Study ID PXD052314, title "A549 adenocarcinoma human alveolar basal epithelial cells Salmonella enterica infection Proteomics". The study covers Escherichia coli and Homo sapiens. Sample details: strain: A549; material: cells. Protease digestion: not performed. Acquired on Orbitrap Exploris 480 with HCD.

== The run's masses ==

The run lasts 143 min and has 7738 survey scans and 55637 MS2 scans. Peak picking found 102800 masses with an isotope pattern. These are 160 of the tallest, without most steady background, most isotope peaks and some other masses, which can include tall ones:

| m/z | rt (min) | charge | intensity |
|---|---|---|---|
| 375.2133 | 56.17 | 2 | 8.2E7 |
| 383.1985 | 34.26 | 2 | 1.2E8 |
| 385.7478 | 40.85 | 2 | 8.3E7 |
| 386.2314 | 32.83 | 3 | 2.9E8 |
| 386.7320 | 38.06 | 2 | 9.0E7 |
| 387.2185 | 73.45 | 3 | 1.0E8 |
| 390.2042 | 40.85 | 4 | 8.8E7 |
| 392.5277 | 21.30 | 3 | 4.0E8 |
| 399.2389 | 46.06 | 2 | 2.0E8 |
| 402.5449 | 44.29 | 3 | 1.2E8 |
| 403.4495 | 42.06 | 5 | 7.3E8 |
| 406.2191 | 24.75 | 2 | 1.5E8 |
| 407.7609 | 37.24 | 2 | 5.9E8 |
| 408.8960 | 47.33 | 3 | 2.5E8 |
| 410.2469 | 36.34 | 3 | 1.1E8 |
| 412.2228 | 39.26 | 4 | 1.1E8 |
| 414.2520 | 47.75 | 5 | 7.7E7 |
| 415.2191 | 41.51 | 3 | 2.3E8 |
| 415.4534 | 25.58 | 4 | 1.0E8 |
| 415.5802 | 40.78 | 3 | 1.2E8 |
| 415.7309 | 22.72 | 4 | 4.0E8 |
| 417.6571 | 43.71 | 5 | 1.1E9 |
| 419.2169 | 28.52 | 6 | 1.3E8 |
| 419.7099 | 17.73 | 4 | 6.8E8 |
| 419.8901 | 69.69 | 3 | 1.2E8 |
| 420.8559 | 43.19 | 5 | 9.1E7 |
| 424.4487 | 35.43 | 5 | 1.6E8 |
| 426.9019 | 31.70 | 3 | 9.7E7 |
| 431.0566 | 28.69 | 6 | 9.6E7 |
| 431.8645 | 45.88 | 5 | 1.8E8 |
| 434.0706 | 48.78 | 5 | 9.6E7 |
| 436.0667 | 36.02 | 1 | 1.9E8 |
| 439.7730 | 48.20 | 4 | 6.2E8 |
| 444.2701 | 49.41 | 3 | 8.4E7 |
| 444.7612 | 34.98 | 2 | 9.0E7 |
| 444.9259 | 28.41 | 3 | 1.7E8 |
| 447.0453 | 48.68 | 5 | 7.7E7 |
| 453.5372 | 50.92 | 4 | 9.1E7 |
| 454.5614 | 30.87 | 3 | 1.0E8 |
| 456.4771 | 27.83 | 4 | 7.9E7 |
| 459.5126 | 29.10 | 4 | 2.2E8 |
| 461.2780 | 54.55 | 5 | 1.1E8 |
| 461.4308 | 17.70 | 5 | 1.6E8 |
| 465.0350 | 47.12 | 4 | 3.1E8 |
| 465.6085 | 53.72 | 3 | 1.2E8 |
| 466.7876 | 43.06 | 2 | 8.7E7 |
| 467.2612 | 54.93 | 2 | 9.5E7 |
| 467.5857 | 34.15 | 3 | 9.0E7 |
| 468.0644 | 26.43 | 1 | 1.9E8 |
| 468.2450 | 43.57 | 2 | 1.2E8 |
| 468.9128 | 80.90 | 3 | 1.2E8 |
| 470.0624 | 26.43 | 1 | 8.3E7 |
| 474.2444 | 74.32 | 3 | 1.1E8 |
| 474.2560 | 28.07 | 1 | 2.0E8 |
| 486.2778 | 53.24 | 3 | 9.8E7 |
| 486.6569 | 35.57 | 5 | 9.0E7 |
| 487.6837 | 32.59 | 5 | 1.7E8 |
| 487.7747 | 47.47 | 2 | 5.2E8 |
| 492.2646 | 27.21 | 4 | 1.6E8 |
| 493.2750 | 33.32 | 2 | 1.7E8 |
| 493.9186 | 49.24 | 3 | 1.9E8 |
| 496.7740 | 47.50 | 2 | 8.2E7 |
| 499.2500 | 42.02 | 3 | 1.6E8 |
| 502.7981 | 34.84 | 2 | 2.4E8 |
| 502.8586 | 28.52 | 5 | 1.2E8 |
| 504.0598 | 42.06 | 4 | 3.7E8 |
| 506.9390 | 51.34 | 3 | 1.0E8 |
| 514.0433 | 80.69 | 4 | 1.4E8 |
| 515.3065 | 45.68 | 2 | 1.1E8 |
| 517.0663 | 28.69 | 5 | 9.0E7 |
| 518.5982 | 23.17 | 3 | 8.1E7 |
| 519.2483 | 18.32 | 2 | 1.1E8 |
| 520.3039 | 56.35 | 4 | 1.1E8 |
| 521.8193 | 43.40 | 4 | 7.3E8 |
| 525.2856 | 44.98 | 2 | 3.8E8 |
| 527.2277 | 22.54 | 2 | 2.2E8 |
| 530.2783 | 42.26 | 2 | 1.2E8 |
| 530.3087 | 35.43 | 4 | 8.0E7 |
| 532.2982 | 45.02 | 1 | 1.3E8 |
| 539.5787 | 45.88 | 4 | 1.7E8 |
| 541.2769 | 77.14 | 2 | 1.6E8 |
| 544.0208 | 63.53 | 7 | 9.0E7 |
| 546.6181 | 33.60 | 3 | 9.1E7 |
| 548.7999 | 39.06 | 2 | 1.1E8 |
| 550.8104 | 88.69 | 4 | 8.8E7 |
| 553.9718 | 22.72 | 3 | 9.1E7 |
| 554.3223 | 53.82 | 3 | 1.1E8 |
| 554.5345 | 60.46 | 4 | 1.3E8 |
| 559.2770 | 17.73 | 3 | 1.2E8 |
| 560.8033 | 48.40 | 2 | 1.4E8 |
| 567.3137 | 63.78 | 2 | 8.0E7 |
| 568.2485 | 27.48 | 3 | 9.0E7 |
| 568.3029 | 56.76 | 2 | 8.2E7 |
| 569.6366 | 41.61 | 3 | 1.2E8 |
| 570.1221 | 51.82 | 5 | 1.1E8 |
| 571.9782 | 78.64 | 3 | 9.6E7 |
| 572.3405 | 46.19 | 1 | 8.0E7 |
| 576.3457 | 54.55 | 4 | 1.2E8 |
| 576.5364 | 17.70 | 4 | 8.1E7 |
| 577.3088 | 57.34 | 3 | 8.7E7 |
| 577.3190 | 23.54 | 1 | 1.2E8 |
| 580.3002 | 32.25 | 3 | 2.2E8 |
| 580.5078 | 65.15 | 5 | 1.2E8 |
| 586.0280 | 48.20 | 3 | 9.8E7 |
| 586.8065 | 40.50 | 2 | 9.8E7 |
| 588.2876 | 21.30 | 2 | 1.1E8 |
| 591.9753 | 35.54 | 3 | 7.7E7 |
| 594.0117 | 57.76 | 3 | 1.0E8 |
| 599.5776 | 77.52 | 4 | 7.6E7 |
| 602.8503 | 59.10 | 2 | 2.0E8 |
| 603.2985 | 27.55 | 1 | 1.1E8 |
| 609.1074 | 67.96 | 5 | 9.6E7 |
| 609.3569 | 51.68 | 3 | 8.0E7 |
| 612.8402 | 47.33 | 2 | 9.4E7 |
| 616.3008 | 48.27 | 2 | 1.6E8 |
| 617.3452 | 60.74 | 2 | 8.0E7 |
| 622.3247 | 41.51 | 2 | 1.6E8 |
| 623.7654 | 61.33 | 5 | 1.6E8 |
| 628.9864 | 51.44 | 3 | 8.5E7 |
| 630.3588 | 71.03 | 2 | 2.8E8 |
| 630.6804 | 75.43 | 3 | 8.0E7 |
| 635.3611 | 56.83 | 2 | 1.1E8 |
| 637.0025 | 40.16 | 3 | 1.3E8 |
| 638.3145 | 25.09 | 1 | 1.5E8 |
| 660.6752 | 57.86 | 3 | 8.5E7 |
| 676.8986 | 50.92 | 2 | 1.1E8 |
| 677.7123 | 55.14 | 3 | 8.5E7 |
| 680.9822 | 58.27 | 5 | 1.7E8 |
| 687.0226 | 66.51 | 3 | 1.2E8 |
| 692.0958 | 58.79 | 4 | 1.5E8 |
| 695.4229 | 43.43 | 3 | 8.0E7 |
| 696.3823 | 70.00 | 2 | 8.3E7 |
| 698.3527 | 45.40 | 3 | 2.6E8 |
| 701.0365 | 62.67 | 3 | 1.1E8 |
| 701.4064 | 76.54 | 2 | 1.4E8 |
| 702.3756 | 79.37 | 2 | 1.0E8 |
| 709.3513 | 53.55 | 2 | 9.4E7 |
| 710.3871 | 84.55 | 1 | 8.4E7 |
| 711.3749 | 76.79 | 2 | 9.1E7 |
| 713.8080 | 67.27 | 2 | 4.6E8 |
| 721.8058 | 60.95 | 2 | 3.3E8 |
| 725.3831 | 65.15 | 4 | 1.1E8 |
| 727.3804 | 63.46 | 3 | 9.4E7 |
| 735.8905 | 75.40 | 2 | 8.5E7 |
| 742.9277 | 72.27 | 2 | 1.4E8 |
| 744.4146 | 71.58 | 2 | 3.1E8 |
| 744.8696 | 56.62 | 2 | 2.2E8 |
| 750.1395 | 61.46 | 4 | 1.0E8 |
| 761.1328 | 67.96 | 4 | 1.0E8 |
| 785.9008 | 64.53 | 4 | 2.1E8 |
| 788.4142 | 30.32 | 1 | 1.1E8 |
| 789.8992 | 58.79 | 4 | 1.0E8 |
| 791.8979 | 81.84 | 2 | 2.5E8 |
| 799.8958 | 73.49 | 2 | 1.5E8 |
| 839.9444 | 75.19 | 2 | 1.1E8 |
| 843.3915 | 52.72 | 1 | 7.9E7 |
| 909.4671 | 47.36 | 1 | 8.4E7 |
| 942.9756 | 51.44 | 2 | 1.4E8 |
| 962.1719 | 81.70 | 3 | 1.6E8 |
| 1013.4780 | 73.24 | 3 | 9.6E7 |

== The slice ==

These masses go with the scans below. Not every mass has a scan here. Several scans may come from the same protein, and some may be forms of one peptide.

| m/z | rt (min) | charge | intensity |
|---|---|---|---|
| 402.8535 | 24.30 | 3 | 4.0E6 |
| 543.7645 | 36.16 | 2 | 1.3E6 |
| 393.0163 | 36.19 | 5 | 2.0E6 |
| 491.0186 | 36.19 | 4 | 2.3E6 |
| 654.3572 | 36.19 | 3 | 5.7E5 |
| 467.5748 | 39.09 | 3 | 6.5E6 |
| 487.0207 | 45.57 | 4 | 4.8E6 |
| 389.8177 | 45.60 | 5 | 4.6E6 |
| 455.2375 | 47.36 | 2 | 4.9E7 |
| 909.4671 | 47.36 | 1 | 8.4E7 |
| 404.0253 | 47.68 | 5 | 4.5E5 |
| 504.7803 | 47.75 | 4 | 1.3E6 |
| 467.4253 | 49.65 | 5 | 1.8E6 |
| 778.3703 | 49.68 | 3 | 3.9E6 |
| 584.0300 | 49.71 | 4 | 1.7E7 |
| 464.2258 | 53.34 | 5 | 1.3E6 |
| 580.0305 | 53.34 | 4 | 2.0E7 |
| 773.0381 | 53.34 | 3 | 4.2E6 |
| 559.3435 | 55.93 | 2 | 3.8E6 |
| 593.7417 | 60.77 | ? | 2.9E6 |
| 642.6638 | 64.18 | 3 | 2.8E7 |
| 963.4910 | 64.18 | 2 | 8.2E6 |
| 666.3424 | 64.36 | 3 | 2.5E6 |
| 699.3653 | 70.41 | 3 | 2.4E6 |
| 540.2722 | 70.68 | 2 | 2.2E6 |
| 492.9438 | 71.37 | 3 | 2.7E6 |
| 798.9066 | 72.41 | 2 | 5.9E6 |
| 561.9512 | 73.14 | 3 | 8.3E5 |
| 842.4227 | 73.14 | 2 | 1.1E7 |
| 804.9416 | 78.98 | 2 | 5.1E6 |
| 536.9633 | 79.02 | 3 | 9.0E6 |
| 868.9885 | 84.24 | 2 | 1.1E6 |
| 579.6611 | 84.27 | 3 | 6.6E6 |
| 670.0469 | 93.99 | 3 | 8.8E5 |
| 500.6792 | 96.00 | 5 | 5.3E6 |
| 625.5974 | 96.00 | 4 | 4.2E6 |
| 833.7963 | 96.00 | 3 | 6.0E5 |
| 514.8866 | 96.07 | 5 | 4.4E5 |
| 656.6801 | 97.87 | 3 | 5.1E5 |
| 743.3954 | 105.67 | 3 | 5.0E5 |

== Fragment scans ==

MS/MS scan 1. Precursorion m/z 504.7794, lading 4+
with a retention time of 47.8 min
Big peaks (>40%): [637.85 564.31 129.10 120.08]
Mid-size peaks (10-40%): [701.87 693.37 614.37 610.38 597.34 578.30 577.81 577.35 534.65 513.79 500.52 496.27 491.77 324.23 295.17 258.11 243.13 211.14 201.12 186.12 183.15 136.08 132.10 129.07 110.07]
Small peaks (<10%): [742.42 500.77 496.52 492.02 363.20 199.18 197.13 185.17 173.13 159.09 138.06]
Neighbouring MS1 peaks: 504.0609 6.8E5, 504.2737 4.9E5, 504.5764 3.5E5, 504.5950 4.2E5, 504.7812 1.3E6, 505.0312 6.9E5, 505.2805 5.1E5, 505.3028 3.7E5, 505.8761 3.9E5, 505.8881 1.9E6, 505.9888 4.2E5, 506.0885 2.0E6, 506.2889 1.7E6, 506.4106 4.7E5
Peptide: KRISEQFTAMFRRKAF - 0.90
Marked peaks: F immonium 120.08 | y9++ 564.31 | y10++ 637.85 | y11-NH3++ 693.37 | y11++ 701.87 | y8++ 513.79 | b5-NH3 597.34 | prec-NH3++++ 500.52 | b5 614.37 | prec-NH3++++ isotope 500.77 | b6 742.42 | b6-NH3++ 363.20

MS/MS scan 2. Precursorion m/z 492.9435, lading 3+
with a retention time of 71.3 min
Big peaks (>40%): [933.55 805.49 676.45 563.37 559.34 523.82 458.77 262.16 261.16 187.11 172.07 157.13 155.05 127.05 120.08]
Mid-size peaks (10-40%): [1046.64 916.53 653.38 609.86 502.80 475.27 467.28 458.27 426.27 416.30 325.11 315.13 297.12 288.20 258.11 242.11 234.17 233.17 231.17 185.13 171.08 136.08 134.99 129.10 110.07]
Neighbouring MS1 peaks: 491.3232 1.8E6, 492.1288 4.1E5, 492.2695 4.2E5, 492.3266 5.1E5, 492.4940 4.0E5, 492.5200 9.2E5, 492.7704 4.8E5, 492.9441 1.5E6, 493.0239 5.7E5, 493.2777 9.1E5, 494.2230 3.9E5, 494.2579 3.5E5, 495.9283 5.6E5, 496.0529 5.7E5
Peptide: GNSTAIQELFKRI - 0.99
Marked peaks: y7 933.55 | y6 805.49 | y9++ 559.34 | b2 172.07 | y4 563.37 | y8++ 523.82 | b2-NH3 155.05 | y5 676.45 | F immonium 120.08 | AI-CO internal 157.13 | y7-NH3++ 458.77 | LF internal 261.16 | y7++ 467.28 | y11++ 653.38 | y10++ 609.86 | LF-CO internal 233.17 | y7-H2O++ 458.27 | y3 416.30 | y8 1046.64 | y7-NH3 916.53 | QE internal 258.11 | y2 288.20 | AI internal 185.13

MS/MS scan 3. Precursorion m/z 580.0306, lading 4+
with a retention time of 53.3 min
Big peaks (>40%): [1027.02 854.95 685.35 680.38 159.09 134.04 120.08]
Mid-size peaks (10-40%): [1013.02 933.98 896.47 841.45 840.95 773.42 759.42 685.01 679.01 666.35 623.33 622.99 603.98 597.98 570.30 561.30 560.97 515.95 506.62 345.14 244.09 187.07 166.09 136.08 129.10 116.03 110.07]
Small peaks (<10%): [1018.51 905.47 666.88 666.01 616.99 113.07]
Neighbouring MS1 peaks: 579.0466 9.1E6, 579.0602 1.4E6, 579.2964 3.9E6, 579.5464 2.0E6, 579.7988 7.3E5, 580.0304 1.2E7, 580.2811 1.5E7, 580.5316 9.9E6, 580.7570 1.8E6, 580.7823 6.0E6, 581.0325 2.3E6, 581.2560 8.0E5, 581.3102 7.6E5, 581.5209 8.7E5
Peptide: TAMFRRKAFLHWYTGEGMD - 0.90
Marked peaks: y1 134.04 | b11++ 680.38 | b17++ 1027.02 | F immonium 120.08 | b17+++ isotope 685.35 | W immonium 159.09 | b13++ 854.95 | b17+++ 685.01 | b12++ 773.42 | GEG internal 244.09 | GE internal 187.07 | b12+++ 515.95 | b15+++ isotope 623.33 | Y immonium 136.08 | TGEG internal 345.14 | b15+++ 622.99 | y1-H2O 116.03 | b13+++ 570.30 | H immonium 110.07 | b14+++ 603.98 | b14-H2O++ 896.47 | b15++ 933.98 | b14++ 905.47 | b16+++ 666.01 | b17-NH3++ 1018.51

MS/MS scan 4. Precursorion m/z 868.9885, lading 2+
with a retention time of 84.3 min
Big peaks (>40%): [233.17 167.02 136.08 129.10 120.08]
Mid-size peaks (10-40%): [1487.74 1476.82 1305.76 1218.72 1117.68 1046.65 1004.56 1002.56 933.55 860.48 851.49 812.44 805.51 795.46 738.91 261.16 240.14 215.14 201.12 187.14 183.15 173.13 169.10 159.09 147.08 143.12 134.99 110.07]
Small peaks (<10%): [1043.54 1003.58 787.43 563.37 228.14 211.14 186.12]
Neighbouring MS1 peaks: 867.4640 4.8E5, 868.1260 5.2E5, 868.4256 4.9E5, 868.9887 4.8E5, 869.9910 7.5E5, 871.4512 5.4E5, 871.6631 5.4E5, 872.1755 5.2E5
Relative to scan 2, the neutral mass is about 260.15 Da heavier. The peaks in common include scan 2's y4, y7 and y8.
Peptide: FIGNSTAIQELFKRI - 0.99
Marked peaks: F immonium 120.08 | a2 233.17 | y13 1476.82 | y7 933.55 | y13++ 738.91 | y9 1117.68 | y8 1046.65 | y10 1218.72 | y11 1305.76 | prec-NH3++ 860.48 | b2 261.16 | y14++ 795.46 | y4 563.37

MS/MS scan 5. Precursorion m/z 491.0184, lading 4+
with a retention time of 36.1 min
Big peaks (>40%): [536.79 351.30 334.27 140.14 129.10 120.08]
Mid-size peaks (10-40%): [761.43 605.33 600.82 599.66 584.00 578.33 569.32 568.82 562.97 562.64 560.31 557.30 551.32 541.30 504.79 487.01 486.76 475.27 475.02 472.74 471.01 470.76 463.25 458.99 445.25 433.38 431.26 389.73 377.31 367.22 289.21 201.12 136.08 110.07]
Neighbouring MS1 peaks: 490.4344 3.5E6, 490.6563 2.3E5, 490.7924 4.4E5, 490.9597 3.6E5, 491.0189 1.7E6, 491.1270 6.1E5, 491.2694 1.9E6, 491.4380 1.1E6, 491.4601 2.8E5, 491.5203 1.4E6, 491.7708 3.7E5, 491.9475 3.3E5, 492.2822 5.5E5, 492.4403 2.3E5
Peptide: FKRISEQFTAM(ox)FRRK - 0.90
Marked peaks: F immonium 120.08 | y1-H2O 129.10 | y8++ 536.79 | y8-CH4SO++ 504.79 | prec-NH3++++ isotope 487.01 | y7++ 463.25 | prec-CH4SO++++ 475.02 | y14+++ 605.33 | prec-NH3++++ 486.76 | y7-CH4SO++ 431.26 | prec-CH4SO++++ isotope 475.27 | y13+++ isotope 562.97 | y9++ 600.82 | y13+++ 562.64 | y9-CH4SO++ isotope 569.32 | y9-CH4SO++ 568.82 | b6 761.43 | b7++ 445.25

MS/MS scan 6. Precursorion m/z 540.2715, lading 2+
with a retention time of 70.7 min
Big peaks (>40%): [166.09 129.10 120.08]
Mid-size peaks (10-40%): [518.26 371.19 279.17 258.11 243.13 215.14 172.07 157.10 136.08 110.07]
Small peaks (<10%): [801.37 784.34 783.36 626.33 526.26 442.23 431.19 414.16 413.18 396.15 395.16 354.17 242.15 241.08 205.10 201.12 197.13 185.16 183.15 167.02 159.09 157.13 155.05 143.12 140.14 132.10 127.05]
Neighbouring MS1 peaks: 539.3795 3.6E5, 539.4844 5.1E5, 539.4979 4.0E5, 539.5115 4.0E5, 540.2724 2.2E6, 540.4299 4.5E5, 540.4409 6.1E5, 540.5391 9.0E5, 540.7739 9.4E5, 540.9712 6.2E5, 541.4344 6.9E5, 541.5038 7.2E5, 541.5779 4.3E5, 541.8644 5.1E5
Against scan 2, this peptide measures about 397.28 Da lighter. The peaks in common include that scan's b2. Shifted by that mass: scan 2's y4 to 166.09 (y1 here), y5 to 279.17 (y2 here).
Peptide: GNSTAIQELF - 0.90
Marked peaks: F immonium 120.08 | y1 166.09 | QE internal 258.11 | IQE internal 371.19 | y2 279.17 | b2 172.07 | EL-CO internal 215.14 | EL internal 243.13 | y4-H2O 518.26 | IQ internal 242.15 | b6-H2O 526.26 | b8 801.37 | b8-H2O 783.36 | b5-H2O 413.18 | b5 431.19 | AIQE internal 442.23 | b5-NH3 414.16 | b2-NH3 155.05

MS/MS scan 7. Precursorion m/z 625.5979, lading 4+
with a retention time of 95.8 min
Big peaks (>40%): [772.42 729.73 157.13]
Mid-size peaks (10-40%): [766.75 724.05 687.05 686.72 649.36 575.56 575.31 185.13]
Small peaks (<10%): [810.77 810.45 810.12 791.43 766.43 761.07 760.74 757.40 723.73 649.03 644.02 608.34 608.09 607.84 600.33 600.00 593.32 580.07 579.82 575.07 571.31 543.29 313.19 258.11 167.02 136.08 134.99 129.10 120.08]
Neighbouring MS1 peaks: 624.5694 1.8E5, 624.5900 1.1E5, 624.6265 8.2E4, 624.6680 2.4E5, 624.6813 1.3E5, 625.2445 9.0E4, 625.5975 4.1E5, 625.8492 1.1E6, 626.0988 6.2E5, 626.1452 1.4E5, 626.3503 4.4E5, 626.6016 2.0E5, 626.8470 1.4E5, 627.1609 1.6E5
Peptide: AIQELFKRISEQFTAMFRRK - 0.90
Marked peaks: y18+++ 772.42 | a2 157.13 | y17+++ 729.73 | y16+++ isotope 687.05 | y16+++ 686.72 | b2 185.13 | y15+++ isotope 649.36 | y15+++ 649.03 | y1-H2O 129.10 | F immonium 120.08 | y19+++ isotope 810.45 | y19++++ 2nd isotope 608.34 | y19++++ isotope 608.09 | b3 313.19 | y14+++ isotope 600.33 | y19++++ 607.84 | QE internal 258.11 | y6-NH3 791.43 | y14+++ 600.00 | y12++ 757.40 | y19+++ 810.12

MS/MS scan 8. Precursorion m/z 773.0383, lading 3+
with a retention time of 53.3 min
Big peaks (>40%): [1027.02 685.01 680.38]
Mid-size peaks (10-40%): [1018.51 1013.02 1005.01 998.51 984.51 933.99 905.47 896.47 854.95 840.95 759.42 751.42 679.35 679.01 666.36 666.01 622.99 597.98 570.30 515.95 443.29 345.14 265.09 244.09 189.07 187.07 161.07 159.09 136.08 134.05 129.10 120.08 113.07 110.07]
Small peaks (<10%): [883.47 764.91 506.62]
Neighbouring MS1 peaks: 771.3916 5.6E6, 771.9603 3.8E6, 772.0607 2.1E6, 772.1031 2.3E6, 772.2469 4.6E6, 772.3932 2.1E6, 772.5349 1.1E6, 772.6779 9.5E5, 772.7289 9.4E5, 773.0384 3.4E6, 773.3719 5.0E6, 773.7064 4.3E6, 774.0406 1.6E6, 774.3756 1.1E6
The same neutral mass as scan 3, in a different charge state and at about the same time. Shared peaks include that scan's b11++, b13++, b14++, b15++, b17++ and y1.
Peptide: TAMFRRKAFLHWYTGEGMD - 0.90
Marked peaks: b17++ 1027.02 | b11++ 680.38 | b13++ 854.95 | b16++ 998.51 | GM-CO internal 161.07 | W immonium 159.09 | b15++ 933.99 | y2 265.09 | H immonium 110.07 | GM internal 189.07 | b14-H2O++ 896.47 | Y immonium 136.08 | GEG internal 244.09 | GE internal 187.07 | y1 134.05 | b17-NH3++ 1018.51 | F immonium 120.08 | b14++ 905.47 | TGEG internal 345.14 | b12-NH3++ 764.91

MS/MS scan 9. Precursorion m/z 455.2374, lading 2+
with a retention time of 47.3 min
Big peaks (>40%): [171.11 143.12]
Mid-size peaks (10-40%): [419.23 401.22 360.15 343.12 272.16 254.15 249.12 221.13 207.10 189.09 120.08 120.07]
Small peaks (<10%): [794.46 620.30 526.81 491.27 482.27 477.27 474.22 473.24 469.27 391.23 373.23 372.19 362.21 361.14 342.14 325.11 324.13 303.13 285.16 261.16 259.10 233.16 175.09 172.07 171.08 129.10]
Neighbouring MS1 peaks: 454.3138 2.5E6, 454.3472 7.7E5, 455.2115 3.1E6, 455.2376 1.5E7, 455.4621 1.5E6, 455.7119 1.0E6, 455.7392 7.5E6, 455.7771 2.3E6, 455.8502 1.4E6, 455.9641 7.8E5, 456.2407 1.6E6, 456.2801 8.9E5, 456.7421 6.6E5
Peptide: AVTFIGNST - 0.99
Marked peaks: a2 143.12 | b2 171.11 | TF internal 249.12 | TF-CO internal 221.13 | y1 120.07 | y2-H2O 189.09 | y2 207.10 | b3 272.16 | b3-H2O 254.15 | b4-H2O 401.22 | y4-H2O 360.15 | F immonium 120.08 | b4 419.23 | FI-CO internal 233.16 | GN internal 172.07 | IGN internal 285.16 | y5-NH3 474.22 | GNS internal 259.10 | TFI internal 362.21 | y5-H2O 473.24 | y4-NH3 361.14 | IGNS internal 372.19 | FI internal 261.16 | a4 391.23 | y3-H2O 303.13 | y6-H2O 620.30

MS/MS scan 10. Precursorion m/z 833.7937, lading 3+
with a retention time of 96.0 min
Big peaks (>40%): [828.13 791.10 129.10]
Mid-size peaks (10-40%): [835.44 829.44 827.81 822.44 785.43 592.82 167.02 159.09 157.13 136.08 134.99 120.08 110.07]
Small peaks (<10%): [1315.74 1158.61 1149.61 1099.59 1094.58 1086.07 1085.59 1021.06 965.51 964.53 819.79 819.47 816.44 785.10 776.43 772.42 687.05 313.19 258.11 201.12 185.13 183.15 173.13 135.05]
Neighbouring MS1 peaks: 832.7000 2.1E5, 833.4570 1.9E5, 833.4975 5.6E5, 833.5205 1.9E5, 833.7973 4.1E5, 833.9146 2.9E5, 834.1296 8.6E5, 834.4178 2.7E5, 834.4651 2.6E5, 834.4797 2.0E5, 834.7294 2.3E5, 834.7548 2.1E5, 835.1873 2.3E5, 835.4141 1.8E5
Same neutral mass as scan 7, at another charge and at about the same time. Recurring here: that scan's b2, b3 and y18+++.
Peptide: AIQELFKRISEQFTAMFRRK - 0.60
Marked peaks: y1-H2O 129.10 | prec-NH3+++ 828.13 | F immonium 120.08 | a2 157.13 | y9++ 592.82 | y18+++ 772.42 | y17-NH3++ 1085.59 | y18-NH3++ 1149.61 | b2 185.13 | y16-NH3++ 1021.06 | y15-NH3++ 964.53 | b3 313.19 | b11 1315.74

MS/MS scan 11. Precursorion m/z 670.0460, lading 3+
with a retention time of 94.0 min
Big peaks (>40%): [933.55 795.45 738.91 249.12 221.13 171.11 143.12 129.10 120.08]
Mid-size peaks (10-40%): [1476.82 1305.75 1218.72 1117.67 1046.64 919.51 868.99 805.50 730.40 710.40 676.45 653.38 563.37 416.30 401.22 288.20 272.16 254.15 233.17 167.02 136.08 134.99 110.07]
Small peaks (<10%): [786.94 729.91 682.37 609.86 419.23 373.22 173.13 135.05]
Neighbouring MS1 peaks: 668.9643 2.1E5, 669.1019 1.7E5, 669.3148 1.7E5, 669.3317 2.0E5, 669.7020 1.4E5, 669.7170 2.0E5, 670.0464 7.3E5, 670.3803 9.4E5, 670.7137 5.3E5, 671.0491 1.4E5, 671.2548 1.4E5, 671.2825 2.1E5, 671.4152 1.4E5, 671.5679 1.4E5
Compared with scan 4, this peptide measures about 271.15 Da heavier. The peaks in common include that scan's y7, y8, y9, y10, y11, y13, y13++ and y14++.
Peptide: AVTFIGNSTAIQELFKRI - 0.99
Marked peaks: y13++ 738.91 | a2 143.12 | TF-CO internal 221.13 | y7 933.55 | y14++ 795.45 | b2 171.11 | F immonium 120.08 | TF internal 249.12 | y8 1046.64 | y9 1117.67 | b3-H2O 254.15 | b3 272.16 | y16++ 919.51 | y6 805.50 | y13 1476.82 | y10 1218.72 | b4-H2O 401.22 | y4 563.37 | y15++ 868.99 | y5 676.45 | y12++ 710.40 | y11 1305.75 | y13-NH3++ 730.40 | y11++ 653.38 | y2 288.20 | y3 416.30 | y14-NH3++ 786.94 | b4 419.23 | y13-H2O++ 729.91 | y10++ 609.86

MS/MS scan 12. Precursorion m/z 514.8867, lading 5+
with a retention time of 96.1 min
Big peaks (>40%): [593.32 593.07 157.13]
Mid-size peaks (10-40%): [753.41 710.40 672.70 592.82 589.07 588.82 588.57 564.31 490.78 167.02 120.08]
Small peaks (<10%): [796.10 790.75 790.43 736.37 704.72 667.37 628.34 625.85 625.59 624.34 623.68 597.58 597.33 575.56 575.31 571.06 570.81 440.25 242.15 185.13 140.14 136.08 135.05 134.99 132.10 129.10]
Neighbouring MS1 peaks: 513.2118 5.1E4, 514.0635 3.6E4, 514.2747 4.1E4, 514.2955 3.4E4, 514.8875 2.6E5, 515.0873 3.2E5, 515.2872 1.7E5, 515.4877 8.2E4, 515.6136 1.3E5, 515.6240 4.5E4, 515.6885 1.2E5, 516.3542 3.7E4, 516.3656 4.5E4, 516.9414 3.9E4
Against scan 7, the neutral mass is about 71.03 Da heavier. The peaks in common include scan 7's b2. Shifted by that mass, divided by the ion's charge: that scan's y14+++ to 623.68 (y15+++ here), y15+++ to 672.70 (y16+++ here), y16+++ to 710.40 (y17+++ here), y17+++ to 753.41 (y18+++ here), y18+++ to 796.10 (y19+++ here).
Peptide: AIQELFKRISEQFTAMFRRKA - 0.99
Marked peaks: a2 157.13 | y18+++ 753.41 | y17+++ 710.40 | F immonium 120.08 | y8++ 490.78 | y9++ 564.31 | y16+++ 672.70 | y19+++ 796.10 | b2 185.13 | y15+++ 623.68 | y7++ 440.25 | y10++ 628.34 | y12++ 736.37

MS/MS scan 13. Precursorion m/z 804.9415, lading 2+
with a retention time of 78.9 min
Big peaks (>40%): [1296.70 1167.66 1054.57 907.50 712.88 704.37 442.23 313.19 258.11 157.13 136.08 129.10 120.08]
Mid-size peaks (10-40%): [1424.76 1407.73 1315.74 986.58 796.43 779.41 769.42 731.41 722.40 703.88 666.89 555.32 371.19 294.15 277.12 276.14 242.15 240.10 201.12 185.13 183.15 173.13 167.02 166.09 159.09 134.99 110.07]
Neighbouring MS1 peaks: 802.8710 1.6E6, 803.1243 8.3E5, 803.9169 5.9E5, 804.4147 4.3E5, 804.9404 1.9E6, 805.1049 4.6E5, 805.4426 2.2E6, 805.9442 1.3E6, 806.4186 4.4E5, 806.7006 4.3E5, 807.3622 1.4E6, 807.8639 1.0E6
Peptide: AIQELFKRISEQF - 0.99
Marked peaks: a2 157.13 | y8 1054.57 | F immonium 120.08 | b4 442.23 | y11-NH3++ 704.37 | QE internal 258.11 | y7 907.50 | y10 1296.70 | y11++ 712.88 | y9 1167.66 | b3 313.19 | y6 779.41 | b2 185.13 | prec-NH3++ 796.43 | y11 1424.76 | y11-H2O++ 703.88 | b12++ 722.40 | y2-H2O 276.14 | y2-NH3 277.12 | IS internal 201.12 | IQE internal 371.19 | y12++ 769.42 | IS-CO internal 173.13 | b8 986.58 | y2 294.15 | b11 1315.74 | b5 555.32 | QE-H2O internal 240.10 | y11-NH3 1407.73 | y1 166.09 | IQ internal 242.15

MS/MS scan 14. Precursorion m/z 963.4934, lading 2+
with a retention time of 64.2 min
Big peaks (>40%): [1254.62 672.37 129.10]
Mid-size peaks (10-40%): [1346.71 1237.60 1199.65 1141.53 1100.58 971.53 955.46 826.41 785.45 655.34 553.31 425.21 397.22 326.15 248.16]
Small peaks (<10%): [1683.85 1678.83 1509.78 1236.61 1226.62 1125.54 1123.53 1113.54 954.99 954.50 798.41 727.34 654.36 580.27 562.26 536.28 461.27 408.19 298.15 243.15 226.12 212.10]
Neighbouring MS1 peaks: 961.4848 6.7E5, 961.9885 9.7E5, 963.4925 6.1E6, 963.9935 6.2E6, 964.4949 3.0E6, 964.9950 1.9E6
Peptide: KNSSYFVEWIPNNVKT - 0.99
Marked peaks: y6 672.37 | b10 1254.62 | PNNV internal 425.21 | PNN internal 326.15 | b9 1141.53 | y2 248.16 | b8 955.46 | b7 826.41 | y9 1100.58 | PNNVK internal 553.31 | y7 785.45 | y8 971.53 | y11 1346.71 | y6-NH3 655.34 | y10 1199.65 | b10-NH3 1237.60 | b6 727.34 | PN internal 212.10 | prec-NH3++ 954.99 | b10-H2O 1236.61 | b5 580.27 | a10 1226.62 | b14 1678.83 | prec-H2O++ 954.50 | a9 1113.54 | b5-H2O 562.26 | b2 243.15 | y14 1683.85 | y12 1509.78 | a7 798.41 | b2-NH3 226.12 | y6-H2O 654.36 | b9-H2O 1123.53 | y4 461.27

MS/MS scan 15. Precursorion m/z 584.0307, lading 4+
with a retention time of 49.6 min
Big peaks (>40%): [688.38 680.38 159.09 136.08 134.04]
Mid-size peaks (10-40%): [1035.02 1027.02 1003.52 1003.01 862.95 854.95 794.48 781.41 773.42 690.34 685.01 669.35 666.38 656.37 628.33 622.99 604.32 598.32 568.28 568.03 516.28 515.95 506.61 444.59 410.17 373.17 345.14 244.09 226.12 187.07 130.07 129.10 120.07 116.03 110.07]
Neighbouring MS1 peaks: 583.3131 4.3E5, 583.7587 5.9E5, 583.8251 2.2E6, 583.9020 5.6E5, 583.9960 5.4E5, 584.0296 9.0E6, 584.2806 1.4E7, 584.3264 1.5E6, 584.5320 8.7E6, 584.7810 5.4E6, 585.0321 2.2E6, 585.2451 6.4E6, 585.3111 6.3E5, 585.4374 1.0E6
Peptide: TAM(ox)FRRKAFLHWYTGEGMD - 0.50; or TAMFRRKAFLHWYTGEGM(ox)D - 0.40
The peaks do not settle the modification site.
Marked peaks, assuming the first: y1 134.04 | W immonium 159.09 | b11++ 688.38 | Y immonium 136.08 | prec-CH4SO++++ isotope 568.28 | GEG internal 244.09 | b17+++ 690.34 | prec-CH4SO++++ 568.03 | b17++ 1035.02 | H immonium 110.07 | TGEG internal 345.14 | y1-H2O 116.03 | b13++ 862.95 | b12++ 781.41 | b15+++ 628.33

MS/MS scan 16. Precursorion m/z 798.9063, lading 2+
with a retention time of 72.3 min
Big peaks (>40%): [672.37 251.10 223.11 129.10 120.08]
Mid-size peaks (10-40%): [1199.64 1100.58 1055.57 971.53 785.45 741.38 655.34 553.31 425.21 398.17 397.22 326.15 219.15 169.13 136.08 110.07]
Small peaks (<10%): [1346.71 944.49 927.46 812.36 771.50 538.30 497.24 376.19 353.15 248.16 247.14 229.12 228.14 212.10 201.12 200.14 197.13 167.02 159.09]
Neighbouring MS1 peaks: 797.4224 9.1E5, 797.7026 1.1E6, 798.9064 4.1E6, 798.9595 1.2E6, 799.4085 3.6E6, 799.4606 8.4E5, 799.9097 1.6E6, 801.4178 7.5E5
Relative to scan 14, this peptide measures about 329.17 Da lighter. Recurring here: that scan's y2, y6, y7, y8, y9, y10 and y11. Shifted by that mass: scan 14's b5 to 251.10 (b2 here), b6 to 398.17 (b3 here), b7 to 497.24 (b4 here), b9 to 812.36 (b6 here).
Peptide: SYFVEWIPNNVKT - 0.99
Marked peaks: y6 672.37 | F immonium 120.08 | b2 251.10 | a2 223.11 | b3 398.17 | PNNV internal 425.21 | y9 1100.58 | y7 785.45 | y8 971.53 | PNN internal 326.15 | Y immonium 136.08 | FV-CO internal 219.15 | PNNVK internal 553.31 | y10 1199.64 | WIP internal 397.22 | y6-NH3 655.34 | FV internal 247.14 | W immonium 159.09 | y2 248.16 | FVE internal 376.19 | b4 497.24 | VE internal 229.12 | b6 812.36 | PN internal 212.10 | VE-CO internal 201.12 | y11 1346.71

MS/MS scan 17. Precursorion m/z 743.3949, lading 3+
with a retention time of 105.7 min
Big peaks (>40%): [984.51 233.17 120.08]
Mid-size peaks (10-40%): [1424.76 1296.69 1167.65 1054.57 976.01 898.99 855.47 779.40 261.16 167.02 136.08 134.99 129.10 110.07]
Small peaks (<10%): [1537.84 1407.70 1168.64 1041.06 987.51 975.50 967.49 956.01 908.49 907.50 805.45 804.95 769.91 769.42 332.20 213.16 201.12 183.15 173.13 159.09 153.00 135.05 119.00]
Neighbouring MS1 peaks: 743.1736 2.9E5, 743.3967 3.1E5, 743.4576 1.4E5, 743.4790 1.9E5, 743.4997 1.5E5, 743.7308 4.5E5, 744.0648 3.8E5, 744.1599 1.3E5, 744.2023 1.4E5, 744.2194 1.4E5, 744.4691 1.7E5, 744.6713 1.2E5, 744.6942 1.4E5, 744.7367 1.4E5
Against scan 4, the neutral mass is about 491.20 Da heavier. The peaks in common include scan 4's b2. Moved by the same mass, divided by the ion's charge: scan 4's y4 to 1054.57 (y8 here), y7 to 1424.76 (y11 here), y8 to 1537.84 (y12 here), y13++ to 984.51 (y17++ here), y14++ to 1041.06 (y18++ here).
Peptide: FIGNSTAIQELFKRISEQF - 0.99
Marked peaks: F immonium 120.08 | a2 233.17 | y17++ 984.51 | y11 1424.76 | y17-NH3++ 976.01 | b2 261.16 | y8 1054.57 | y14++ 855.47 | y15++ 898.99 | y6 779.40 | y10 1296.69 | y9 1167.65 | y7 907.50 | IS internal 201.12 | y16++ 956.01 | y12 1537.84 | y13++ isotope 805.45 | y18++ 1041.06 | y12++ 769.42 | y17-H2O++ 975.50 | IS-CO internal 173.13 | y13++ 804.95

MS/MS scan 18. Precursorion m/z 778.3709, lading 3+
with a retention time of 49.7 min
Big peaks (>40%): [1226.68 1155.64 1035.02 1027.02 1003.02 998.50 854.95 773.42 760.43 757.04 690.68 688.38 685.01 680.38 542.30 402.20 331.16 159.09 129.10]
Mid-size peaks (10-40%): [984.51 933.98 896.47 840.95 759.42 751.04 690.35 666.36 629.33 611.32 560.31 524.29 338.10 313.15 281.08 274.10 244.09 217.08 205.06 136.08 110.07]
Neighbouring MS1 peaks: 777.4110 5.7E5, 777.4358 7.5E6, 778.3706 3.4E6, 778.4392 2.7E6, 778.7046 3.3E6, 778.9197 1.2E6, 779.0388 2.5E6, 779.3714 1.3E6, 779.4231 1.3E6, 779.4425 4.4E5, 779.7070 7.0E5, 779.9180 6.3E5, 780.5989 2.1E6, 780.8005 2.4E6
Relative to scan 3, this peptide measures about 16.00 Da heavier. Shared peaks include that scan's b11++, b12++, b13++, b15++ and b17++.
Peptide: TAMFRRKAFLHWYTGEGM(ox)D - 0.90
Marked peaks: b11++ 680.38 | prec-CH4SO+++ 757.04 | b17++ 1027.02 | b16++ 998.50 | b12++ 773.42 | b13++ 854.95 | W immonium 159.09 | y2 281.08 | y3-CH4SO 274.10 | b14-H2O++ 896.47 | H immonium 110.07 | GEG internal 244.09 | Y immonium 136.08 | y2-CH4SO 217.08 | y3 338.10 | b15++ 933.98

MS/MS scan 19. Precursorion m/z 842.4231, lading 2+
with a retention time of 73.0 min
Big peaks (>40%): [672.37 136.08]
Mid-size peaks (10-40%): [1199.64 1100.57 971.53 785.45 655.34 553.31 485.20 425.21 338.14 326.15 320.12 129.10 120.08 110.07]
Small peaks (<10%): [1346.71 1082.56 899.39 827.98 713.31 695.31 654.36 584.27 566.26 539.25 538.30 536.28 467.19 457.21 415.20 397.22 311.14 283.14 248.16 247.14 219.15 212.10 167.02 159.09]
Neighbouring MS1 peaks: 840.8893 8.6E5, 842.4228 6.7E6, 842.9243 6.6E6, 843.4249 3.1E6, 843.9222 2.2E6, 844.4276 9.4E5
Compared with scan 16, this peptide measures about 87.03 Da heavier. Recurring here: that scan's y2, y6, y7, y8, y9, y10 and y11. Moved by the same mass: that scan's b2 to 338.14 (b3 here), b3 to 485.20 (b4 here), b4 to 584.27 (b5 here), b6 to 899.39 (b7 here).
Peptide: SSYFVEWIPNNVKT - 0.99
Marked peaks: y6 672.37 | Y immonium 136.08 | PNNV internal 425.21 | b3-H2O 320.12 | y9 1100.57 | y7 785.45 | b3 338.14 | y8 971.53 | PNN internal 326.15 | F immonium 120.08 | y10 1199.64 | b4 485.20 | PNNVK internal 553.31 | y6-NH3 655.34 | YF internal 311.14 | WIP internal 397.22 | y2 248.16 | YF-CO internal 283.14 | a4 457.21 | W immonium 159.09 | y11 1346.71 | y9-H2O 1082.56 | FV internal 247.14 | FV-CO internal 219.15 | b5 584.27 | PN internal 212.10 | b7 899.39 | y6-H2O 654.36 | b6 713.31 | b6-H2O 695.31 | b4-H2O 467.19 | VEW internal 415.20 | b5-H2O 566.26 | YFVE internal 539.25

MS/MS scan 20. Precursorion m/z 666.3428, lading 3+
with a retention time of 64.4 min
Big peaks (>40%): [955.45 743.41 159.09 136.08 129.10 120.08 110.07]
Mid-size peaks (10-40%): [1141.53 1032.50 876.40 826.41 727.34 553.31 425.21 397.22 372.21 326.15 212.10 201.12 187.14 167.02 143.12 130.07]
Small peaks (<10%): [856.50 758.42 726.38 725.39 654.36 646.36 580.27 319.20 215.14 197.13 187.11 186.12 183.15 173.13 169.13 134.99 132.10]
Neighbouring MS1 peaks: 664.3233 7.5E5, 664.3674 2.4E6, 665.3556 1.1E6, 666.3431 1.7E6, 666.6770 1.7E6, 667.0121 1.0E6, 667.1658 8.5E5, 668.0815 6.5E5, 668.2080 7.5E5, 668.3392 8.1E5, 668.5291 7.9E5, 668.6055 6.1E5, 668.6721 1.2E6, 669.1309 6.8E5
Compared with scan 14, this peptide measures about 71.03 Da heavier. The peaks in common include that scan's b5, b6, b7, b8 and b9. Moved by the same mass: that scan's y2 to 319.20 (y3 here), y6 to 743.41 (y7 here).
Peptide: KNSSYFVEWIPNNVKTA - 0.99
Marked peaks: W immonium 159.09 | F immonium 120.08 | y7 743.41 | Y immonium 136.08 | b8 955.45 | PNNV internal 425.21 | PNN internal 326.15 | y7++ 372.21 | b7 826.41 | b6 727.34 | y4-NH3++ 201.12 | b9 1141.53 | PNNVK internal 553.31 | PN internal 212.10 | WIP internal 397.22 | PNNVKT internal 654.36 | y3 319.20 | y7-H2O 725.39 | b5 580.27 | y7-NH3 726.38 | y6 646.36

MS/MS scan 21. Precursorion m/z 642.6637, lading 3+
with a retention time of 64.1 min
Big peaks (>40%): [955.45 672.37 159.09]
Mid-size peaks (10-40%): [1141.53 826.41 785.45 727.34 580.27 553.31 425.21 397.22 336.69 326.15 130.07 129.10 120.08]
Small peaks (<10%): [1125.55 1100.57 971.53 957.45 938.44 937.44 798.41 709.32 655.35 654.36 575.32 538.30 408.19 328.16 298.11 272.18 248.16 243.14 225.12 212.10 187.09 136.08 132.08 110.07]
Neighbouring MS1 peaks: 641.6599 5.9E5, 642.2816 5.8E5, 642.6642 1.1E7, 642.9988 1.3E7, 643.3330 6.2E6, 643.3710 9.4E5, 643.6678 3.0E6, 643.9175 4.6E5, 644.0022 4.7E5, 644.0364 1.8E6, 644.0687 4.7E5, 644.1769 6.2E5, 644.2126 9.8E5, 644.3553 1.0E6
The same neutral mass as scan 14, in a different charge state and at about the same time. The peaks in common include that scan's b7, b8, b9, y2, y6, y7, y8 and y9.
Peptide: KNSSYFVEWIPNNVKT - 0.99
Marked peaks: y6 672.37 | W immonium 159.09 | b8 955.45 | PNNV internal 425.21 | b6 727.34 | PNN internal 326.15 | b9 1141.53 | F immonium 120.08 | b7 826.41 | y7 785.45 | y6++ 336.69 | PNNVK internal 553.31 | b5 580.27 | Y immonium 136.08 | PN internal 212.10 | y2 248.16 | y8 971.53 | y6-NH3 655.35 | y5 575.32 | b8-H2O isotope 938.44 | b8-H2O 937.44 | y9 1100.57 | y6-H2O 654.36 | b6-H2O 709.32 | a7 798.41 | NNV internal 328.16

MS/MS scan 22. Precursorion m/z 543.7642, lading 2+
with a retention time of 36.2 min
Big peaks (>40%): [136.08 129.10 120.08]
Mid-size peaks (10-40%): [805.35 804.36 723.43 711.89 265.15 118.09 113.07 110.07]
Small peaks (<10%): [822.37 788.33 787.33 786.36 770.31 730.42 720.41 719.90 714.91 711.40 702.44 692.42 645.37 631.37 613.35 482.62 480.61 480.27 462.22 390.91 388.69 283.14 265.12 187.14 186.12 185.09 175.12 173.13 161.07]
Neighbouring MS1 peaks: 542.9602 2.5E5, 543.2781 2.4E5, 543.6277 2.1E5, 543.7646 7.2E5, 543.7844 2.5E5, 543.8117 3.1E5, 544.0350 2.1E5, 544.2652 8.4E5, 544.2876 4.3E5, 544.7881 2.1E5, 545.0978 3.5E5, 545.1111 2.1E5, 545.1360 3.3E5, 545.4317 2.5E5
Peptide: QNKNSSYFV - 0.90
Marked peaks: F immonium 120.08 | Y immonium 136.08 | y2 265.15 | b7-NH3 805.35 | y1 118.09 | b7-H2O 804.36 | b7 822.37

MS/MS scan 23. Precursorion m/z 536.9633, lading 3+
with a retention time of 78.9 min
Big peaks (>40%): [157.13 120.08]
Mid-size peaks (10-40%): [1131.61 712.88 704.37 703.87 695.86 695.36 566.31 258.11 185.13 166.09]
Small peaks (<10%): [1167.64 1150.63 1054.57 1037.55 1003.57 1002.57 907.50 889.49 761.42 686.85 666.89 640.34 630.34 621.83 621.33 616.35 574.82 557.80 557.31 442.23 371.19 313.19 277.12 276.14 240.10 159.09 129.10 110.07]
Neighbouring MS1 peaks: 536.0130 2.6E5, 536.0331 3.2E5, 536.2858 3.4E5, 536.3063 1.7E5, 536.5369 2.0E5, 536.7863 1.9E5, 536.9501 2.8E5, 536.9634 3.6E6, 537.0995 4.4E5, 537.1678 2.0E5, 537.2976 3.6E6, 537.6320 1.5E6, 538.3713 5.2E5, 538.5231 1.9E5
Same neutral mass as scan 13, in a different charge state and at about the same time. Shared peaks include that scan's b2, b3, b4, y1, y7, y8 and y11++.
Peptide: AIQELFKRISEQF - 0.99
Marked peaks: a2 157.13 | F immonium 120.08 | y11-NH3++ 704.37 | y1 166.09 | b2 185.13 | y11-H2O++ 703.87 | y11++ 712.88 | QE internal 258.11 | IQE internal 371.19 | y2-NH3 277.12 | y7-H2O 889.49 | y8 1054.57 | y8-NH3 1037.55 | y7 907.50 | y10-NH3++ 640.34 | QE-H2O internal 240.10 | b4 442.23 | b3 313.19 | y9-NH3 1150.63

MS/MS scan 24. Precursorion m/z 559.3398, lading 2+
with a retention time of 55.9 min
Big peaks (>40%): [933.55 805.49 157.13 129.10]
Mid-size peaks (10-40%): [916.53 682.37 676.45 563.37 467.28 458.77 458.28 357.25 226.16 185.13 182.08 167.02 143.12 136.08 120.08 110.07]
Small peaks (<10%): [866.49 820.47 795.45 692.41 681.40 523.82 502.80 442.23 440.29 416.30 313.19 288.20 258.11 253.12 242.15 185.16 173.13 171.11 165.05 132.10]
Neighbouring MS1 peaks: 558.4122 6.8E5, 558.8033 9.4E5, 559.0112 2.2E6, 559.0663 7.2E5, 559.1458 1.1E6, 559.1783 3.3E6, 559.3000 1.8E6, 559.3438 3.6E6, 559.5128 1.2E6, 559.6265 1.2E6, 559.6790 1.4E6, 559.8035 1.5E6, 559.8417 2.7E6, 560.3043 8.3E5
Compared with scan 2, this peptide measures about 359.14 Da lighter. The peaks in common include scan 2's y2, y3, y4, y5, y6, y7, y7++ and y8++.
Peptide: AIQELFKRI - 0.99
Marked peaks: y7 933.55 | a2 157.13 | y6 805.49 | F immonium 120.08 | y7-NH3++ 458.77 | y5 676.45 | y4 563.37 | y7-H2O++ 458.28 | b2 185.13 | y7++ 467.28 | y7-NH3 916.53 | y1 132.10 | b3 313.19 | QE internal 258.11 | IQ internal 242.15 | y8++ 523.82 | y3 416.30 | b4 442.23 | y2 288.20

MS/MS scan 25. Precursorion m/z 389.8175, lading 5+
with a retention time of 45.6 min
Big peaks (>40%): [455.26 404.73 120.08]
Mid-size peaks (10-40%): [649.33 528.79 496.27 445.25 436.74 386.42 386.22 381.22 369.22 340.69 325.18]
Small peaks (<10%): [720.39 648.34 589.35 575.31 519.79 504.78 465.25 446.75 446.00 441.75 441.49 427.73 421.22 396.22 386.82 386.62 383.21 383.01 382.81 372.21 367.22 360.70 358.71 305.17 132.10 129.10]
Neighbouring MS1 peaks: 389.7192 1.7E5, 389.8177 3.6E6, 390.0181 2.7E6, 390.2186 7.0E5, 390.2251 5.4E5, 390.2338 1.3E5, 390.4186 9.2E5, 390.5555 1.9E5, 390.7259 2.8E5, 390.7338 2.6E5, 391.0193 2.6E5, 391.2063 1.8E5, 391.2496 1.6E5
Compared with scan 5, this peptide measures about 15.99 Da lighter. The peaks in common include that scan's b7++. Moved by the same mass, divided by the ion's charge: scan 5's y7++ to 455.26, y8++ to 528.79.
Peptide: FKRISEQFTAMFRRK - 0.90
Marked peaks: F immonium 120.08 | y6++ 404.73 | y7++ 455.26 | b7++ 445.25 | y5++ 369.22 | prec-NH3^5 386.42 | prec-H2O^5 386.22 | b7-NH3++ 436.74 | b6++ 381.22 | y8++ 528.79 | y1-H2O 129.10 | y10-H2O++ 648.34 | y8-H2O++ 519.79 | y6-NH3++ 396.22 | prec-NH3^5 isotope 386.62 | y7-NH3++ 446.75 | b6-H2O++ 372.21 | y4-NH3 589.35 | y5-NH3++ 360.70 | prec-NH3^5 2nd isotope 386.82 | y5-NH3 720.39

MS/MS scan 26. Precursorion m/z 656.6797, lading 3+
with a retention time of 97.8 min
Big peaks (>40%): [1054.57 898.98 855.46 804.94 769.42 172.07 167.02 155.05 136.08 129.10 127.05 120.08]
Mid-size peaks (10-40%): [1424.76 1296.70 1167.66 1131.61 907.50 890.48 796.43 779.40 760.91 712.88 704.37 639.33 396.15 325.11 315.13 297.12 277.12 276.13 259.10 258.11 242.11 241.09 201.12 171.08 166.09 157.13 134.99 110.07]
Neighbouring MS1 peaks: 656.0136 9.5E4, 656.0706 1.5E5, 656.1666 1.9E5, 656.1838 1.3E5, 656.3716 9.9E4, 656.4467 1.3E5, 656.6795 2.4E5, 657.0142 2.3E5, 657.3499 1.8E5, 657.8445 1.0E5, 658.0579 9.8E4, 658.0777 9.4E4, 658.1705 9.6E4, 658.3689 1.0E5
Compared with scan 17, the neutral mass is about 260.15 Da lighter. Shared peaks include that scan's y8, y9, y10, y11, y12++, y13++, y14++ and y15++.
Peptide: GNSTAIQELFKRISEQF - 0.99
Marked peaks: F immonium 120.08 | y13++ 804.94 | b2 172.07 | y15++ 898.98 | y12++ 769.42 | y14++ 855.46 | b2-NH3 155.05 | y8 1054.57 | y10 1296.70 | y1 166.09 | y11-NH3++ 704.37 | y11++ 712.88 | y9 1167.66 | y7-NH3 890.48 | y6 779.40 | y7 907.50 | y11 1424.76 | QE internal 258.11 | y13-NH3++ 796.43 | b3 259.10 | b3-H2O 241.09 | y2-NH3 277.12 | IS internal 201.12 | y2-H2O 276.13 | y12-NH3++ 760.91

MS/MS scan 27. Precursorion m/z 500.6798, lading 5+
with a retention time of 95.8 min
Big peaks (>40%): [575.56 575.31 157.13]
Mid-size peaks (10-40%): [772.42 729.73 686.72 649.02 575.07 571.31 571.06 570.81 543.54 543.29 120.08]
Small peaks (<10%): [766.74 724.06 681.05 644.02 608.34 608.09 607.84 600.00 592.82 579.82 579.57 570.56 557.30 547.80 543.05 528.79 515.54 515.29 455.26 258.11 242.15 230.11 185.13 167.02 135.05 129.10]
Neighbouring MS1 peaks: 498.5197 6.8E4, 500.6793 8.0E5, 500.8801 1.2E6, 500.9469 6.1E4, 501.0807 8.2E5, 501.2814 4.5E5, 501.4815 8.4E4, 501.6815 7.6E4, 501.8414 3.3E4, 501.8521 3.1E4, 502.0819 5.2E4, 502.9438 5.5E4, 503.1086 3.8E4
Same neutral mass as scan 7, in a different charge state and at about the same time. The peaks in common include that scan's b2, y14+++, y15+++, y16+++, y17+++ and y18+++.
Peptide: AIQELFKRISEQFTAMFRRK - 0.90
Marked peaks: a2 157.13 | y17+++ 729.73 | y16+++ 686.72 | y15+++ 649.02 | y18+++ 772.42 | F immonium 120.08 | y7++ 455.26 | y8++ 528.79 | y14+++ 600.00 | b2 185.13 | y13+++ 557.30 | y1-H2O 129.10 | y9++ 592.82

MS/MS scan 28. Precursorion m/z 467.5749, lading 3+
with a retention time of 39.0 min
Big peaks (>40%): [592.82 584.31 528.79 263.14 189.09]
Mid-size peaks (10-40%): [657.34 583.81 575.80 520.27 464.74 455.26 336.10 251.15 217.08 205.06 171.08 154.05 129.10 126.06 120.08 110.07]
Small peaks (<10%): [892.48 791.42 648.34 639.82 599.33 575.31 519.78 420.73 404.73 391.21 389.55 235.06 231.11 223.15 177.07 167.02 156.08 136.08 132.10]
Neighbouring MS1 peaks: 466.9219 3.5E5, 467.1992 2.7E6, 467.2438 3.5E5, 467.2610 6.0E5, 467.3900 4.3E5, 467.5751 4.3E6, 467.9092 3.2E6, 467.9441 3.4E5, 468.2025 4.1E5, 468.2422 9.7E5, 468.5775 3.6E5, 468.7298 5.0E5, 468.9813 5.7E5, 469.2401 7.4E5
Peptide: SEQFTAMFRRK - 0.99
Marked peaks: y9++ 592.82 | a2 189.09 | y9-NH3++ 584.31 | b2 217.08 | F immonium 120.08 | y7++ 455.26 | y1-H2O 129.10 | y9-H2O++ 583.81 | y10++ 657.34 | y10-H2O++ 648.34 | y6++ 404.73 | y7-NH3 892.48

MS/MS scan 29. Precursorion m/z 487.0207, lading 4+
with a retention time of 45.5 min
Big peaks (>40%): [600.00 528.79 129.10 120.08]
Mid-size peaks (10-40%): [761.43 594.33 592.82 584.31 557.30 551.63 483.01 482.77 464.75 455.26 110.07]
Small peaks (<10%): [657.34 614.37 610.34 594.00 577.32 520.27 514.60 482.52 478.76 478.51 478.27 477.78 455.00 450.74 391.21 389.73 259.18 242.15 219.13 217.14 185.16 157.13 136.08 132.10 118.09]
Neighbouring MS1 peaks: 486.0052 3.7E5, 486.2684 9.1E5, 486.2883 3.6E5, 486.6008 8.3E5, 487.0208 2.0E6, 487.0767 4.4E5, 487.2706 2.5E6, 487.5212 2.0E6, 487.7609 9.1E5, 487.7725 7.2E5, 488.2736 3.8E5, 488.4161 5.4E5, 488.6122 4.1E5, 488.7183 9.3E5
Compared with scan 5, this peptide measures about 15.99 Da lighter. Shared peaks include that scan's b6. Shifted by that mass, divided by the ion's charge: scan 5's y7++ to 455.26, y8++ to 528.79, y9++ to 592.82, y13+++ to 557.30, y14+++ to 600.00.
Peptide: FKRISEQFTAMFRRK - 0.90
Marked peaks: F immonium 120.08 | y1-H2O 129.10 | y8++ 528.79 | y14+++ 600.00 | y13+++ 557.30 | y7++ 455.26 | prec-NH3++++ 482.77 | y9++ 592.82 | prec-NH3++++ isotope 483.01 | y9-NH3++ 584.31 | b6 761.43 | y10++ 657.34 | prec-H2O++++ 482.52 | b5-H2O 614.37

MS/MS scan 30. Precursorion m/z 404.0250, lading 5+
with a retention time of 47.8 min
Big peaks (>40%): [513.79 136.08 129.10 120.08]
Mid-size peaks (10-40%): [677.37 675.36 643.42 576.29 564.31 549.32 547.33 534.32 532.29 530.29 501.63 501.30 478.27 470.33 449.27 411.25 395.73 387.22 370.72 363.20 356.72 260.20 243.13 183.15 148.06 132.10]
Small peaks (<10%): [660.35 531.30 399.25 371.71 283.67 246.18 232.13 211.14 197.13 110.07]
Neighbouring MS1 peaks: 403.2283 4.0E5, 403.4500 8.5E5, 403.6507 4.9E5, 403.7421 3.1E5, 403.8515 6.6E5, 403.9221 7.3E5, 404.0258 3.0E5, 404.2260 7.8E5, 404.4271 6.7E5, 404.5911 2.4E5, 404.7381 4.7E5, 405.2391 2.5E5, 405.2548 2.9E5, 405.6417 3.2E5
Peptide: KRISEQFTAMFRRKAF - 0.90
Marked peaks: F immonium 120.08 | y8++ 513.79 | y9++ 564.31 | y7++ 478.27 | b6-NH3++ 363.20 | b6++ 371.71 | b9++ 531.30

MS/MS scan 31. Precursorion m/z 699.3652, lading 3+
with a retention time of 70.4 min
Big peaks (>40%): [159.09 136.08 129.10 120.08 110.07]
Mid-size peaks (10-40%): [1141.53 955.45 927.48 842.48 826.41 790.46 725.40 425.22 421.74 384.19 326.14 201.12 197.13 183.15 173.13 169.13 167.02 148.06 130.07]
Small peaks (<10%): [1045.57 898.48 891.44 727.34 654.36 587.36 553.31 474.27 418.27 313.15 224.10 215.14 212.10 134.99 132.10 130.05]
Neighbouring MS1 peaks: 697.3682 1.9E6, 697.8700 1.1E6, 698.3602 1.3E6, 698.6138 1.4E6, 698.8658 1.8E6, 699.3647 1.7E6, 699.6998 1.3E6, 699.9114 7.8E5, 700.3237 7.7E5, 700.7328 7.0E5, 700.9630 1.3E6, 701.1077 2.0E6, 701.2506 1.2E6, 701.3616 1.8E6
Relative to scan 20, the neutral mass is about 99.07 Da heavier. Recurring here: that scan's b6, b7, b8 and b9. Shifted by that mass, divided by the ion's charge: scan 20's y3 to 418.27 (y4 here), y7 to 842.48 (y8 here), y7++ to 421.74 (y8++ here).
Peptide: KNSSYFVEWIPNNVKTAV - 0.90
Marked peaks: F immonium 120.08 | Y immonium 136.08 | W immonium 159.09 | y8 842.48 | b8 955.45 | y4-NH3++ 201.12 | y8++ 421.74 | b7 826.41 | b9 1141.53 | PNNV internal 425.22 | y16++ 927.48 | b6 727.34 | PNNVKT internal 654.36 | PN internal 212.10 | b3-NH3 313.15 | PNNVK internal 553.31 | y4 418.27

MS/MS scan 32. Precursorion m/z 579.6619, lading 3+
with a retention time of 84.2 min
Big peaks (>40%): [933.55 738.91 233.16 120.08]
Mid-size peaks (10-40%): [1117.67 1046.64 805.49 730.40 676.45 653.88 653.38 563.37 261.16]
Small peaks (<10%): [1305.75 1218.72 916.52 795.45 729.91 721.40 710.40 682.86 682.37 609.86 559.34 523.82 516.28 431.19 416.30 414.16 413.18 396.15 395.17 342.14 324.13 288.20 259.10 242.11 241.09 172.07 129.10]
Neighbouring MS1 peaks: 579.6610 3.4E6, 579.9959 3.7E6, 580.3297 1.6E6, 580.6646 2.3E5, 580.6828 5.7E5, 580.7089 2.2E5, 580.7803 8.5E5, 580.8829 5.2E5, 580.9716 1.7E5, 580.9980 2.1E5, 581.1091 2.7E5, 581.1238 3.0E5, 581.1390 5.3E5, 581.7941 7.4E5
Same neutral mass as scan 4, in a different charge state and at about the same time. Recurring here: scan 4's y4, y7, y8, y9, y10, y11, y13++ and y14++.
Peptide: FIGNSTAIQELFKRI - 0.99
Marked peaks: a2 233.16 | F immonium 120.08 | y13++ 738.91 | y7 933.55 | y8 1046.64 | y9 1117.67 | y6 805.49 | b2 261.16 | y4 563.37 | y5 676.45 | y13-NH3++ 730.40 | y11++ isotope 653.88 | y11++ 653.38 | y2 288.20 | y10++ 609.86 | GN internal 172.07 | y9++ 559.34 | y10 1218.72 | y14++ 795.45 | y12++ 710.40 | y3 416.30 | y8++ 523.82 | y7-NH3 916.52 | y11 1305.75 | y13-H2O++ 729.91 | GNS internal 259.10 | GNS-H2O internal 241.09

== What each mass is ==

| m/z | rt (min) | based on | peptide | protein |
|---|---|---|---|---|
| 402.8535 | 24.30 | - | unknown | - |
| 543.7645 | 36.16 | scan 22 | QNKNSSYFV | TUBB (or a close relative) |
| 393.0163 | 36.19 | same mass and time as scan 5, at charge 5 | FKRISEQFTAM(ox)FRRK | TUBB (or a close relative) |
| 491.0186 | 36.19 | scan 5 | FKRISEQFTAM(ox)FRRK | TUBB (or a close relative) |
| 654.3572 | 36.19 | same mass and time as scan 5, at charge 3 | FKRISEQFTAM(ox)FRRK | TUBB (or a close relative) |
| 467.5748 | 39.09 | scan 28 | SEQFTAMFRRK | TUBB (or a close relative) |
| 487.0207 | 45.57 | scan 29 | FKRISEQFTAMFRRK | TUBB (or a close relative) |
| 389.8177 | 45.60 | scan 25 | FKRISEQFTAMFRRK | TUBB (or a close relative) |
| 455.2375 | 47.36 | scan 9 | AVTFIGNST | TUBB |
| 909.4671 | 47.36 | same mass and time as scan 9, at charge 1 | AVTFIGNST | TUBB |
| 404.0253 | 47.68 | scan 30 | KRISEQFTAMFRRKAF | TUBB (or a close relative) |
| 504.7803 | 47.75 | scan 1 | KRISEQFTAMFRRKAF | TUBB (or a close relative) |
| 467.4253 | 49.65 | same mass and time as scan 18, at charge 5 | TAMFRRKAFLHWYTGEGM(ox)D | TUBB (or a close relative) |
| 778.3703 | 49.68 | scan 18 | TAMFRRKAFLHWYTGEGM(ox)D | TUBB (or a close relative) |
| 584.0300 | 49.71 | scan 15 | TAM(ox)FRRKAFLHWYTGEGMD (site uncertain) | TUBB (or a close relative) |
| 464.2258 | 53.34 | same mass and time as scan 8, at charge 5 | TAMFRRKAFLHWYTGEGMD | TUBB (or a close relative) |
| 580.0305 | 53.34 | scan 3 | TAMFRRKAFLHWYTGEGMD | TUBB (or a close relative) |
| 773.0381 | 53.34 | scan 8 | TAMFRRKAFLHWYTGEGMD | TUBB (or a close relative) |
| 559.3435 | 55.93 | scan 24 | AIQELFKRI | TUBB (or a close relative) |
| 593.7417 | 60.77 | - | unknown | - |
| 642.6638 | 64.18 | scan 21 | KNSSYFVEWIPNNVKT | TUBB (or a close relative) |
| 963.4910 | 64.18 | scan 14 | KNSSYFVEWIPNNVKT | TUBB (or a close relative) |
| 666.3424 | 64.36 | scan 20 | KNSSYFVEWIPNNVKTA | TUBB (or a close relative) |
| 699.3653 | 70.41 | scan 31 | KNSSYFVEWIPNNVKTAV | TUBB (or a close relative) |
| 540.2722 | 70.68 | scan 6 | GNSTAIQELF | TUBB (or a close relative) |
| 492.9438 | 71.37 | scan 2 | GNSTAIQELFKRI | TUBB (or a close relative) |
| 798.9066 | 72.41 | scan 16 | SYFVEWIPNNVKT | TUBB (or a close relative) |
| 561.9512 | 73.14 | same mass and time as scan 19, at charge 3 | SSYFVEWIPNNVKT | TUBB (or a close relative) |
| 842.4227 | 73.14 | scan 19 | SSYFVEWIPNNVKT | TUBB (or a close relative) |
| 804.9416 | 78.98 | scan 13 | AIQELFKRISEQF | TUBB (or a close relative) |
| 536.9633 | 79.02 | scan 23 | AIQELFKRISEQF | TUBB (or a close relative) |
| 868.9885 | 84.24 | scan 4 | FIGNSTAIQELFKRI | TUBB (or a close relative) |
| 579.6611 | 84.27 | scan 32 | FIGNSTAIQELFKRI | TUBB (or a close relative) |
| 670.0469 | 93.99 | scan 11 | AVTFIGNSTAIQELFKRI | TUBB |
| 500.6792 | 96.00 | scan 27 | AIQELFKRISEQFTAMFRRK | TUBB (or a close relative) |
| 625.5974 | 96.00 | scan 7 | AIQELFKRISEQFTAMFRRK | TUBB (or a close relative) |
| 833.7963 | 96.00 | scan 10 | AIQELFKRISEQFTAMFRRK (uncertain) | TUBB (or a close relative), if the peptide is right |
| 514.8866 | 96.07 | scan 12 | AIQELFKRISEQFTAMFRRKA | TUBB (or a close relative) |
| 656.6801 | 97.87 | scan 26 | GNSTAIQELFKRISEQF | TUBB (or a close relative) |
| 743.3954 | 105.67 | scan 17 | FIGNSTAIQELFKRISEQF | TUBB (or a close relative) |

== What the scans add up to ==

- Scans 1, 2, 3, 4, 5, 6, 7, 8, 9, 11, 12, 13, 14, 15, 16, 17, 18, 19, 20, 21, 22, 23, 24, 25, 26, 27, 28, 29, 30, 31 and 32: 21 peptides of Tubulin beta chain (TUBB, P07437). These scans cover residues 334-353 and 364-404 of its 444 residues. 19 of the peptides could also come from a close relative. Scan 10 may belong here too.